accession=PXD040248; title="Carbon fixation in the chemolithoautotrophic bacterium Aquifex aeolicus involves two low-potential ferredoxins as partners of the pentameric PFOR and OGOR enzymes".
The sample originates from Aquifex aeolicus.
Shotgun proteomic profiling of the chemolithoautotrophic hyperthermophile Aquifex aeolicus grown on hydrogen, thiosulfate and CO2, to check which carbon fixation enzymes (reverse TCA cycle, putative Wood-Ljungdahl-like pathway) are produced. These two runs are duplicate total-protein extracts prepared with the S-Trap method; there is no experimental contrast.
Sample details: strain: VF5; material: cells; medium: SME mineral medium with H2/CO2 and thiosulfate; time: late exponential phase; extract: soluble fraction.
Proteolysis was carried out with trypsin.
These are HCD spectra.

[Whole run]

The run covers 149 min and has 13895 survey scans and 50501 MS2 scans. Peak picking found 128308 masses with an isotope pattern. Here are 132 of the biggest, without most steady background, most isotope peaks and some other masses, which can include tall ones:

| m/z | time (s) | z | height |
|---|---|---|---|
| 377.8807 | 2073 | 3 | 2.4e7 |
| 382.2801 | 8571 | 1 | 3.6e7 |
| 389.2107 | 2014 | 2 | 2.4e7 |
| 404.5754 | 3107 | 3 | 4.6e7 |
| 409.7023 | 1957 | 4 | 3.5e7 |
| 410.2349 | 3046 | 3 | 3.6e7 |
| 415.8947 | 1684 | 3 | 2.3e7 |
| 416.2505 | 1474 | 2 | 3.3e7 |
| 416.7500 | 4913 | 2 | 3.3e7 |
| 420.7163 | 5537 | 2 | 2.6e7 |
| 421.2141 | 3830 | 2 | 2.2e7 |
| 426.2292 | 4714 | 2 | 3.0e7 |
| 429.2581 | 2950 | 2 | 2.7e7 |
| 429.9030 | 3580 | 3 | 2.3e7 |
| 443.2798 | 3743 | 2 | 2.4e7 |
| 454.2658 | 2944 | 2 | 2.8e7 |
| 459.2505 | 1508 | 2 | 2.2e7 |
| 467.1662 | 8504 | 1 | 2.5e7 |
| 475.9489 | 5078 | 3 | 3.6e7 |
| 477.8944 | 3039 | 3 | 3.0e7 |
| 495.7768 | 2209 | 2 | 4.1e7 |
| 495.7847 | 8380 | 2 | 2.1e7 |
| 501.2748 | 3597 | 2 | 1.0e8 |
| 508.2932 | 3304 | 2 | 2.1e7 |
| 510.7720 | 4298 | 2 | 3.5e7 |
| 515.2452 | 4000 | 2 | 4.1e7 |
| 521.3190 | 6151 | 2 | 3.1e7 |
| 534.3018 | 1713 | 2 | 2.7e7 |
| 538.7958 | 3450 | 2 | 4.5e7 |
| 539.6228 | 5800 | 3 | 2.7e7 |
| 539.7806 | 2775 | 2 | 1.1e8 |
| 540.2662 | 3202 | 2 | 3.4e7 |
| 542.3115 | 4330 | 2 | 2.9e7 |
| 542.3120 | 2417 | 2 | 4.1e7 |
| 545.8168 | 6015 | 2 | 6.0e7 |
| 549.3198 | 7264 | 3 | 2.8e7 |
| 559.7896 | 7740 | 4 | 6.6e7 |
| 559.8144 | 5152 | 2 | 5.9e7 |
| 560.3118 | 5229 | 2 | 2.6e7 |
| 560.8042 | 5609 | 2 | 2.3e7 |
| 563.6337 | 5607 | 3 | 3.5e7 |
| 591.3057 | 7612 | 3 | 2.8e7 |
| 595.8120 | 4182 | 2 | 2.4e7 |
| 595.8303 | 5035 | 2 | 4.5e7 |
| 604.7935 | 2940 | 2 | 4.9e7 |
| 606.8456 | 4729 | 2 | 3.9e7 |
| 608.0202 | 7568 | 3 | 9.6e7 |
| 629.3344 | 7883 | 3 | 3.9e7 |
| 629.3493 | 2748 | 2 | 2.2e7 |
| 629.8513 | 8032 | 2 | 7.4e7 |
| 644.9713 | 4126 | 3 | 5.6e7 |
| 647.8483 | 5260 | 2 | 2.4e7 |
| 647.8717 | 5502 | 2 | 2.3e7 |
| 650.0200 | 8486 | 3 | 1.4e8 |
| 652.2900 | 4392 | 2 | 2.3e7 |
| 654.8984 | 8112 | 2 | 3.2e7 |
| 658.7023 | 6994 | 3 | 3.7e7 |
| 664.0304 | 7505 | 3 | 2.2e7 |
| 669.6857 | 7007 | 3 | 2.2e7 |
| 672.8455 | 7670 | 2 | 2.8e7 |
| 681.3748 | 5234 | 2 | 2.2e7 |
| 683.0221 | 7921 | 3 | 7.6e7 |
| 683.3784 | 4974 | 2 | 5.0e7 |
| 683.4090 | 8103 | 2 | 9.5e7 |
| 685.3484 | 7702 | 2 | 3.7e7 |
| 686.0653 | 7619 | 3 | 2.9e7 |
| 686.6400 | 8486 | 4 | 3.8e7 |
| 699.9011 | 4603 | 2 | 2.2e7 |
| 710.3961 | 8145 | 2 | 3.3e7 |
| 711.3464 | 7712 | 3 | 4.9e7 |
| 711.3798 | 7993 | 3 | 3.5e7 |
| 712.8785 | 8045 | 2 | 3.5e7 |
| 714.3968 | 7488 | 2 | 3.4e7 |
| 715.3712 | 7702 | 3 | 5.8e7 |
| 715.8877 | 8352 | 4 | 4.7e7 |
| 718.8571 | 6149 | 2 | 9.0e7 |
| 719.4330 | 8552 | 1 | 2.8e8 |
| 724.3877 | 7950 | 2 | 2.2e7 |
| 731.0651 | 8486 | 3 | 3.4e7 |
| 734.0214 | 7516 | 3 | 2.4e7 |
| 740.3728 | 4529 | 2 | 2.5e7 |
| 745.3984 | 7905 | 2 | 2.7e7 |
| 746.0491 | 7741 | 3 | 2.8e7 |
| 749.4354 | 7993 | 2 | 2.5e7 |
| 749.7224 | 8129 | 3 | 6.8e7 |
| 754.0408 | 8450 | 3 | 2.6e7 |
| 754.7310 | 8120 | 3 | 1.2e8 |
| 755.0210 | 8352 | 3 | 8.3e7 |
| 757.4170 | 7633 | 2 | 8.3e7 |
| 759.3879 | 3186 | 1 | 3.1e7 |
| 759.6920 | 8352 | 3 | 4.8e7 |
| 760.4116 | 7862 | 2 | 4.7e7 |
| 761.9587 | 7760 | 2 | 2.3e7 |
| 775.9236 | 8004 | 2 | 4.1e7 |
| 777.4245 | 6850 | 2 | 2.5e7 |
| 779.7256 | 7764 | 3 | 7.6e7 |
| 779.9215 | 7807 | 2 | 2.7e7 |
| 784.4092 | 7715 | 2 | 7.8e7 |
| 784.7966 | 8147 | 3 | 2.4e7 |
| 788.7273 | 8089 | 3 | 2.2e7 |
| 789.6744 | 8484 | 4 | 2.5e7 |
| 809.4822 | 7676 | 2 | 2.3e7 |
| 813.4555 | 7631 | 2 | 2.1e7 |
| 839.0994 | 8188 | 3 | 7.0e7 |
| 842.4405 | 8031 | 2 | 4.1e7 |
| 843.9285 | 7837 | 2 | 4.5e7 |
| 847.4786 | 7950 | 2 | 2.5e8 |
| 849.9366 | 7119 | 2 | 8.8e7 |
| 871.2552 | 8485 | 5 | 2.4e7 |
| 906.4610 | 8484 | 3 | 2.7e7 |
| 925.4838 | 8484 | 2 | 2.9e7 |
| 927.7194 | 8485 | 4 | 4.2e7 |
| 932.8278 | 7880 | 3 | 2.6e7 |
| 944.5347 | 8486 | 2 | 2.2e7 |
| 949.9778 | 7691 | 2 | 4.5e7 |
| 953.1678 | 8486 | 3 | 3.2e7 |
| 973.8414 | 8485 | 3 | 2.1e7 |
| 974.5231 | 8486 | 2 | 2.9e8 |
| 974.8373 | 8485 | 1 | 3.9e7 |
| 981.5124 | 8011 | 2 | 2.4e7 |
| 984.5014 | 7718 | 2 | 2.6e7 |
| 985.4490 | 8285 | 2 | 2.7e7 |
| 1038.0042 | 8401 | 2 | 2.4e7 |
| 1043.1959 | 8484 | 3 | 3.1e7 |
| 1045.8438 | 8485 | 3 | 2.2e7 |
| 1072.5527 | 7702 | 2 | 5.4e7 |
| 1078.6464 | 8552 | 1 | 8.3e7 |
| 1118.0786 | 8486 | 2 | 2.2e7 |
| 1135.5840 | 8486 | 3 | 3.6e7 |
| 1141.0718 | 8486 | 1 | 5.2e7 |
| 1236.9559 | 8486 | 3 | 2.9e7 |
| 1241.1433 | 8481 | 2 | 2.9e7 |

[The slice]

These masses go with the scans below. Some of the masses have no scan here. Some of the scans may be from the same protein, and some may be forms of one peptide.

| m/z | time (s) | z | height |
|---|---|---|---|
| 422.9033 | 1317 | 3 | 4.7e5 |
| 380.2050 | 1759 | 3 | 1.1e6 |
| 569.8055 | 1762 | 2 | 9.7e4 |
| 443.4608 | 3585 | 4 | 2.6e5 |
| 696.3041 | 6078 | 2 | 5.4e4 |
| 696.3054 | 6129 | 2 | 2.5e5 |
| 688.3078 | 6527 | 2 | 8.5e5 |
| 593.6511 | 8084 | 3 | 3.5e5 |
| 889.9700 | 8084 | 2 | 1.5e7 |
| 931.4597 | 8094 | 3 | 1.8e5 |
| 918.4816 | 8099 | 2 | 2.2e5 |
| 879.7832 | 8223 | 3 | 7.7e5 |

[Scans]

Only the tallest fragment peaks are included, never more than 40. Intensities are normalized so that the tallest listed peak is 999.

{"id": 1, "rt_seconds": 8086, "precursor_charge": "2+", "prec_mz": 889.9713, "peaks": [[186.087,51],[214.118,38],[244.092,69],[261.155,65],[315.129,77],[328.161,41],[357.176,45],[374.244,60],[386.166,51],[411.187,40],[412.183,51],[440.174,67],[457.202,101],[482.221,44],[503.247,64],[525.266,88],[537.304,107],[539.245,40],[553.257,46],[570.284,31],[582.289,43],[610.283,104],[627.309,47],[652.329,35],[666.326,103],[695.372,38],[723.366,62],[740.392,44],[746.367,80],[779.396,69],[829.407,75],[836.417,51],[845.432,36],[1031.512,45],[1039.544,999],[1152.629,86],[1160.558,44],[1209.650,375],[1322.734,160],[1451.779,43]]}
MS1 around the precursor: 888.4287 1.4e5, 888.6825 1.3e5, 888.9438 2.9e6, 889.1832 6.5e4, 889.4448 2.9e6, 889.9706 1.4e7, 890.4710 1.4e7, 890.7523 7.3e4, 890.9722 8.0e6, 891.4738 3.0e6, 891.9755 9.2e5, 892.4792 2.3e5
Candidate: AAANELGIPLYEYLGGK, probability 0.99
Marked peaks:
| m/z | ion |
|---|---|
| 1039.54 | y9 |
| 1209.65 | y11 |
| 1322.73 | y12 |
| 537.30 | y5 |
| 610.28 | b7-NH3 |
| 457.20 | b5 |
| 1152.63 | y10 |
| 315.13 | int. ANE |
| 829.41 | y7 |
| 779.40 | int. PLYEYL |
| 244.09 | int. NE |
| 440.17 | b5-NH3 |
| 261.16 | y3 |
| 503.25 | int. PLYE |
| 723.37 | b8-NH3 |
| 374.24 | y4 |
| 386.17 | int. AANE |
| 186.09 | int. AN |
| 627.31 | b7 |
| 553.26 | b6-NH3 |
| 357.18 | int. NEL |
| 740.39 | b8 |
| 1451.78 | y13 |
| 328.16 | b4 |
| 214.12 | b3 |
| 570.28 | b6 |

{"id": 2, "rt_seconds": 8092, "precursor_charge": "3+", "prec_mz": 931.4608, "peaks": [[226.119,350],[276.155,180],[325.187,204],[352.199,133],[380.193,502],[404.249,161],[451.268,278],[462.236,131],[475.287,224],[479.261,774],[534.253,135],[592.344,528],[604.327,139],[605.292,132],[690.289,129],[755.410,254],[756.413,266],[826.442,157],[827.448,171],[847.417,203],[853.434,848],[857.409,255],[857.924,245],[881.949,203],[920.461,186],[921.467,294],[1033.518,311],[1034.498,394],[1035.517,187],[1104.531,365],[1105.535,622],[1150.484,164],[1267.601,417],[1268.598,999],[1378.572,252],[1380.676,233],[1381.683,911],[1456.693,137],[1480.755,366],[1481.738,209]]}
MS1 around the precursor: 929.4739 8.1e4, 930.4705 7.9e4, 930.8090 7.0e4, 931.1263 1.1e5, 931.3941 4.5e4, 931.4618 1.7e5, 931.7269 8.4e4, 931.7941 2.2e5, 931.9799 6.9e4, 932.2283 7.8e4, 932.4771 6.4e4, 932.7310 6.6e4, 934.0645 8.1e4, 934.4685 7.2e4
Candidate: LIQKYPIISIEDPMSENDWEGWK picked at isotope +1, probability 0.45; alternatively another sequence or form, probability 0.55
Marked peaks:
| m/z | ion |
|---|---|
| 1378.57 | y11 |
| 1035.52 | b18-NH3++ |
| 1150.48 | y9 |

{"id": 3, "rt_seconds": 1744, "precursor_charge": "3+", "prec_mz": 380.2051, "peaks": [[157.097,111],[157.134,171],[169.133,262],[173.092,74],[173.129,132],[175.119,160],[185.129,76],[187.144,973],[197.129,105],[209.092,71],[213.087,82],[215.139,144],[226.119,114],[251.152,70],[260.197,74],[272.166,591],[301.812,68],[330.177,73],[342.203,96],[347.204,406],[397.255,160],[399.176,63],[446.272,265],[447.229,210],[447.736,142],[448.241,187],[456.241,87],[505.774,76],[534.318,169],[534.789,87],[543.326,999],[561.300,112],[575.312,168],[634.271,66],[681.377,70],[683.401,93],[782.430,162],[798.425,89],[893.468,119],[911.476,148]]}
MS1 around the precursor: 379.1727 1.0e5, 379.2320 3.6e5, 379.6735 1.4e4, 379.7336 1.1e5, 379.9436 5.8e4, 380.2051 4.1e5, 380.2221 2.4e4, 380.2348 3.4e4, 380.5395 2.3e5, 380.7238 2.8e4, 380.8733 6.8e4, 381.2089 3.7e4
Candidate: AGVETFHHLK, probability 0.99
Marked peaks:
| m/z | ion |
|---|---|
| 534.32 | y4 |
| 782.43 | y6 |
| 397.26 | y3 |
| 911.48 | y7 |
| 893.47 | y7-H2O |
| 456.24 | y7++ |
| 505.77 | y8++ |
| 260.20 | y2 |
| 681.38 | y5 |

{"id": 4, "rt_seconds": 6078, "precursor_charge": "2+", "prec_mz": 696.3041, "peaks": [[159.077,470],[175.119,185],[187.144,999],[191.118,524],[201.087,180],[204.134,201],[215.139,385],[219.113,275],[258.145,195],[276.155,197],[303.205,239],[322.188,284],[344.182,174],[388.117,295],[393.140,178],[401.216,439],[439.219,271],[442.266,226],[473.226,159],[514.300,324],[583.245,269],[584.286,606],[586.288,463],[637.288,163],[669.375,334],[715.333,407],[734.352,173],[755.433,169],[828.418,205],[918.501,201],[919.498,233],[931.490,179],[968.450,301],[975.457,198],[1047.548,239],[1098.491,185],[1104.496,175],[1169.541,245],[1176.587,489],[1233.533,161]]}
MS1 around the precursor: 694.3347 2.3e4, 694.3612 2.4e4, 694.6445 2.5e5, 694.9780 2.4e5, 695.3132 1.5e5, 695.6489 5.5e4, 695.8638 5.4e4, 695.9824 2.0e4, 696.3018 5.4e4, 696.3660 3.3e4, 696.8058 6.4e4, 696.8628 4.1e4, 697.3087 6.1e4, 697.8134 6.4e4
Candidate: SAEEM(+15.99)IEFYEK, probability 0.99
Marked peaks:
| m/z | ion |
|---|---|
| 159.08 | b2 |
| 586.29 | y4 |
| 715.33 | y5 |
| 439.22 | y3 |
| 1169.54 | y9-CH4SO |
| 828.42 | y6 |
| 975.46 | y7 |
| 276.16 | y2 |
| 258.15 | y2-H2O |
| 1104.50 | y8 |
| 1233.53 | y9 |
Probably mixed in: TLEEYQILPER (2+), giving y1 175.12, b2 215.14, b3 344.18, y3 401.22, b4 473.23, y4 514.30, y7 918.50, y8 1047.55, y9 1176.59

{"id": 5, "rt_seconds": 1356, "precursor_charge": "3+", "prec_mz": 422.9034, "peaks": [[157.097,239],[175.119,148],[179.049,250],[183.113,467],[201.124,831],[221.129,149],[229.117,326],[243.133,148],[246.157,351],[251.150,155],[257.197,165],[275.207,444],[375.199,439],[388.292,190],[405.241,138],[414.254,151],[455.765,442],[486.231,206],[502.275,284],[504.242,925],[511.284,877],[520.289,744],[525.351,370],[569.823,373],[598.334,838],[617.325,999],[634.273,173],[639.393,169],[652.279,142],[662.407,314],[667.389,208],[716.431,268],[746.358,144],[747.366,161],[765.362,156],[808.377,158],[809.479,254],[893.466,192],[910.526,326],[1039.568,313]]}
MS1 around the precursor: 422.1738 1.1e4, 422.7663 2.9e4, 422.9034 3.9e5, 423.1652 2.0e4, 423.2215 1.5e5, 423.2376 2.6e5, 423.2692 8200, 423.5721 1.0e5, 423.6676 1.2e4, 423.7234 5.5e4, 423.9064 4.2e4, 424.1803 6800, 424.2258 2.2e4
Relative to scan 3, the neutral mass is about 128.09 Da heavier. Moved by the same mass: scan 3's y2 to 388.29 (y3 here), y3 to 525.35 (y4 here), y4 to 662.41 (y5 here), y5 to 809.48 (y6 here), y6 to 910.53 (y7 here).
Candidate: AGVETFHHLKK, probability 0.99
Marked peaks:
| m/z | ion |
|---|---|
| 511.28 | y8-H2O++ |
| 598.33 | y10++ |
| 201.12 | int. VE-CO |
| 520.29 | y8++ |
| 275.21 | y2 |
| 455.77 | y7++ |
| 569.82 | y9++ |
| 525.35 | y4 |
| 229.12 | int. VE |
| 910.53 | y7 |
| 662.41 | y5 |
| 1039.57 | y8 |
| 809.48 | y6 |
| 157.10 | int. GV |
| 388.29 | y3 |
| 257.20 | y2-H2O |
| 251.15 | int. HL |
| 405.24 | y6++ |

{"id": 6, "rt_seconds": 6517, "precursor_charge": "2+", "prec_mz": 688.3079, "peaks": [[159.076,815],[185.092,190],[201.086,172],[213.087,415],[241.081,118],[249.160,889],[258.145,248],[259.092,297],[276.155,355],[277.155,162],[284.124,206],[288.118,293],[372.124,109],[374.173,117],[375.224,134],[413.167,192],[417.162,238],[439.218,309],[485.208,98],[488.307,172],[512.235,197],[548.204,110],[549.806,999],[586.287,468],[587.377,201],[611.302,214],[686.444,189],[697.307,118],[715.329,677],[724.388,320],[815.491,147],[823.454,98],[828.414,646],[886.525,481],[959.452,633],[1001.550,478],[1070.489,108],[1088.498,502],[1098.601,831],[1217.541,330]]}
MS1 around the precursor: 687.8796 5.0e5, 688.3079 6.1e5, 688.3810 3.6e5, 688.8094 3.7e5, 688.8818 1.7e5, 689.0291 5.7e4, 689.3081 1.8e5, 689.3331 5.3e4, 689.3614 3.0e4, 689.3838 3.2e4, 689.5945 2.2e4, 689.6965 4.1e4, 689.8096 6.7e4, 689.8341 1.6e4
Against scan 4, this peptide measures about 15.99 Da lighter. Recurring here: that scan's b2, y2, y3, y4, y5 and y6. Moved by the same mass: scan 4's y7 to 959.45, y8 to 1088.50, y9 to 1217.54.
Candidate: SAEEMIEFYEK, probability 0.99
Marked peaks:
| m/z | ion |
|---|---|
| 159.08 | b2 |
| 715.33 | y5 |
| 828.41 | y6 |
| 959.45 | y7 |
| 1088.50 | y8 |
| 586.29 | y4 |
| 276.16 | y2 |
| 1217.54 | y9 |
| 439.22 | y3 |
| 259.09 | int. EE |
| 288.12 | b3 |
| 258.15 | y2-H2O |
| 417.16 | b4 |
| 201.09 | int. AE |
| 241.08 | int. EE-H2O |
| 374.17 | int. EMI |
| 548.20 | b5 |
| 1070.49 | y8-H2O |
Probably mixed in: LYPDAEVVLVEK (2+), giving b2 277.16, y3 375.22, y4 488.31, y5 587.38, y6 686.44, y7 815.49, y8 886.53, y9 1001.55, y10 1098.60

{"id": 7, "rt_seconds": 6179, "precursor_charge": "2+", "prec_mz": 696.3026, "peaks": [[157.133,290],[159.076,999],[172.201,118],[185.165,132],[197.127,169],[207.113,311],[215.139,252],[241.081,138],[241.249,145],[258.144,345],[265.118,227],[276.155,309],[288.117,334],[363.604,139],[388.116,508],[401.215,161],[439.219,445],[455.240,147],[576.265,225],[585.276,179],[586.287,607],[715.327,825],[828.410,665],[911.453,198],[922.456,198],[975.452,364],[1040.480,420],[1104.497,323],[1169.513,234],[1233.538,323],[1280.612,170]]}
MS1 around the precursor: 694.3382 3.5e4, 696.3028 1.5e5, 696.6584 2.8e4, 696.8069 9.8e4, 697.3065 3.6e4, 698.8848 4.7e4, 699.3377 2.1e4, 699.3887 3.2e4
Same precursor as scan 4, but 2 min later. Shared peaks include that scan's y2, y3, y4, y5, y6, y7, y8 and y9.
Candidate: SAEEM(+15.99)IEFYEK, probability 0.99
Marked peaks:
| m/z | ion |
|---|---|
| 159.08 | b2 |
| 715.33 | y5 |
| 828.41 | y6 |
| 586.29 | y4 |
| 439.22 | y3 |
| 975.45 | y7 |
| 258.14 | y2-H2O |
| 288.12 | b3 |
| 1233.54 | y9 |
| 1104.50 | y8 |
| 276.16 | y2 |
| 911.45 | y7-CH4SO |

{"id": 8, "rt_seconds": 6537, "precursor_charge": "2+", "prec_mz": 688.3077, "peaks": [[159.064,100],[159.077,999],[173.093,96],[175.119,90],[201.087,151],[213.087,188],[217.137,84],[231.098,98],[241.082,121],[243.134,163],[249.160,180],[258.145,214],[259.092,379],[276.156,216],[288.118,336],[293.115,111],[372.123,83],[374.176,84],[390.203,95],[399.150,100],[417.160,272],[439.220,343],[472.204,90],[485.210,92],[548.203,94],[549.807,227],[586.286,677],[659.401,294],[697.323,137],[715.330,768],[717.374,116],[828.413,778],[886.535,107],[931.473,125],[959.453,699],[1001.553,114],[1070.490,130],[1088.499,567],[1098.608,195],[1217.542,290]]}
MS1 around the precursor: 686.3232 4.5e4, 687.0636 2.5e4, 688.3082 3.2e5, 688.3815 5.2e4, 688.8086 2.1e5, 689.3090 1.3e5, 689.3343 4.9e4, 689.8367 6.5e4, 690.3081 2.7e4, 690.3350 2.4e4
The same precursor as scan 6 and at about the same time. Shared peaks include scan 6's y2, y3, y4, y5, y6, y7, y8 and y9.
Candidate: SAEEMIEFYEK, probability 0.99
Marked peaks:
| m/z | ion |
|---|---|
| 159.08 | b2 |
| 828.41 | y6 |
| 715.33 | y5 |
| 959.45 | y7 |
| 586.29 | y4 |
| 1088.50 | y8 |
| 259.09 | int. EE |
| 439.22 | y3 |
| 288.12 | b3 |
| 1217.54 | y9 |
| 417.16 | b4 |
| 276.16 | y2 |
| 258.15 | y2-H2O |
| 243.13 | int. IE |
| 201.09 | int. AE |
| 697.32 | y5-H2O |
| 1070.49 | y8-H2O |
| 241.08 | int. EE-H2O |
| 293.12 | int. YE |
| 399.15 | b4-H2O |
| 231.10 | int. EE-CO |
| 173.09 | int. AE-CO |
| 390.20 | int. IEF |
| 548.20 | b5 |
| 374.18 | int. EMI |

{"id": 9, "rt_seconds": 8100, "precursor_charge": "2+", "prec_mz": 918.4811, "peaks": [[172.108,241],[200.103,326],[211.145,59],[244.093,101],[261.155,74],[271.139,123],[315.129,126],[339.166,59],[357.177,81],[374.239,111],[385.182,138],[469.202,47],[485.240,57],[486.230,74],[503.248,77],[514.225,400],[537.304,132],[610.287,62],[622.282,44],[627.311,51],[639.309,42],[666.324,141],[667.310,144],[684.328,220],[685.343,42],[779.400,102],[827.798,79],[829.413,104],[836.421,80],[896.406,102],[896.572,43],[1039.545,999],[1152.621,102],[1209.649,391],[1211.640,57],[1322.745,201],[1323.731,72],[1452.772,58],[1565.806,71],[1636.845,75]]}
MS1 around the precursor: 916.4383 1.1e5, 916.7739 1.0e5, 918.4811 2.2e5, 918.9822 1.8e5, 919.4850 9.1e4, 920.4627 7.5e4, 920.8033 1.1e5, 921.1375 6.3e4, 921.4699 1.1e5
Against scan 1, this peptide measures about 57.02 Da heavier. The peaks in common include that scan's y3, y4, y5, y7, y9, y10, y11 and y12. Moved by the same mass: scan 1's b3 to 271.14, b4 to 385.18, b5 to 514.23, b6 to 627.31, b7 to 684.33.
Candidate: (+57.02)-AAANELGIPLYEYLGGK, probability 0.70; alternatively another sequence or form, probability 0.30
Marked peaks:
| m/z | ion |
|---|---|
| 1039.55 | y9 |
| 514.23 | b5 |
| 1209.65 | y11 |
| 200.10 | b2 |
| 172.11 | a2 |
| 684.33 | b7 |
| 1322.75 | y12 |
| 667.31 | b7-NH3 |
| 666.32 | b7-H2O |
| 385.18 | b4 |
| 537.30 | y5 |
| 315.13 | int. ANE |
| 271.14 | b3 |
| 374.24 | y4 |
| 829.41 | y7 |
| 779.40 | b8-H2O |
| 1152.62 | y10 |
| 244.09 | int. NE |
| 357.18 | int. NEL |
| 503.25 | int. PLYE |
| 1636.85 | y15 |
| 486.23 | a5 |
| 261.16 | y3 |
| 1565.81 | y14 |
| 610.29 | b6-NH3 |
| 211.15 | int. IP |
| 339.17 | int. NEL-H2O |
| 627.31 | b6 |

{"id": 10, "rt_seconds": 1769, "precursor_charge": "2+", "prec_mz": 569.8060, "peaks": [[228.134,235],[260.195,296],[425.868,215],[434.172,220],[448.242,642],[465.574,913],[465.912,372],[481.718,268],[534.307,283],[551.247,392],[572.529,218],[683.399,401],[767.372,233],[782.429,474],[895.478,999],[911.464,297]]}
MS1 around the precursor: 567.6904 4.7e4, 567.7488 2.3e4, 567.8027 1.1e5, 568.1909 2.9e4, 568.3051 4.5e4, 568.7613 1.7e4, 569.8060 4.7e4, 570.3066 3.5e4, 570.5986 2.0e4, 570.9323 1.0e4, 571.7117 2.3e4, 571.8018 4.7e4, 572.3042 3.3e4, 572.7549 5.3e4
The same neutral mass as scan 3, in a different charge state and at about the same time. Shared peaks include that scan's y2, y4, y6 and y7.
Candidate: AGVETFHHLK, probability 0.90
Marked peaks:
| m/z | ion |
|---|---|
| 782.43 | y6 |
| 911.46 | y7 |
| 260.20 | y2 |
| 534.31 | y4 |
| 228.13 | b3 |

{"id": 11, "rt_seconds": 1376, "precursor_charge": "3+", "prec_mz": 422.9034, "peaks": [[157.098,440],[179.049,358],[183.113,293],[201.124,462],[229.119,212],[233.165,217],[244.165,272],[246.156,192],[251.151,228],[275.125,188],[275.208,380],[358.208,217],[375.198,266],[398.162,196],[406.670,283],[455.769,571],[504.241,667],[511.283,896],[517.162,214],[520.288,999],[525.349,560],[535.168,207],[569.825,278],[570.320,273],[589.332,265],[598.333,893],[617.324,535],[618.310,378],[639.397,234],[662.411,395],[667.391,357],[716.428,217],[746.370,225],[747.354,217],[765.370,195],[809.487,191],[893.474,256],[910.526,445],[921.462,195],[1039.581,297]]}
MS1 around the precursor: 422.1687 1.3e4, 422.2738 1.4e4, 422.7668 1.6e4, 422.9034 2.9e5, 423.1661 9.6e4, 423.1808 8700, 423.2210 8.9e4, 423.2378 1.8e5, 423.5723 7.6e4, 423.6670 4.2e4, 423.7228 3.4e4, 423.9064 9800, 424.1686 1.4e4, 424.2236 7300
Same precursor as scan 5 and at about the same time. Shared peaks include scan 5's y5, y6, y7, y7++, y8, y8++, y9++ and y10++.
Candidate: AGVETFHHLKK, probability 0.99
Marked peaks:
| m/z | ion |
|---|---|
| 520.29 | y8++ |
| 511.28 | y8-H2O++ |
| 598.33 | y10++ |
| 455.77 | y7++ |
| 525.35 | y4 |
| 201.12 | int. VE-CO |
| 910.53 | y7 |
| 157.10 | int. GV |
| 662.41 | y5 |
| 275.21 | y2 |
| 1039.58 | y8 |
| 569.83 | y9++ |
| 589.33 | y10-H2O++ |
| 251.15 | int. HL |
| 229.12 | int. VE |
| 809.49 | y6 |
| 275.13 | int. HH |

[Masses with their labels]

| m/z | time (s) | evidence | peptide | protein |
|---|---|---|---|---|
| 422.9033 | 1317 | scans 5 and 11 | AGVETFHHLKK | eno |
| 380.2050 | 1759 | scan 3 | AGVETFHHLK | eno |
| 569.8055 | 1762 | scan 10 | AGVETFHHLK | eno |
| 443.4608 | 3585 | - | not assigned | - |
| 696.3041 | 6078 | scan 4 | SAEEM(+15.99)IEFYEK | eno |
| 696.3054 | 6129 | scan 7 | SAEEM(+15.99)IEFYEK | eno |
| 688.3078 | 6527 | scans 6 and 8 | SAEEMIEFYEK | eno |
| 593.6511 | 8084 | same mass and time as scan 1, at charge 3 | AAANELGIPLYEYLGGK | eno |
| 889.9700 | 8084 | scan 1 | AAANELGIPLYEYLGGK | eno |
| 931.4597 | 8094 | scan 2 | LIQKYPIISIEDPMSENDWEGWK picked at isotope +1 (only a guess) | eno, if the peptide is right |
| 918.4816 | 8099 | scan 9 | (+57.02)-AAANELGIPLYEYLGGK (uncertain) | eno, if the peptide is right |
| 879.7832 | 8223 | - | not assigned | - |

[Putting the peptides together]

- Scans 1, 3, 4, 5, 6, 7, 8, 10 and 11: 4 peptides of Enolase (eno, O66778). These scans cover residues 121-137, 181-191 and 262-272 of its 426 residues. Scans 2 and 9 may belong here too.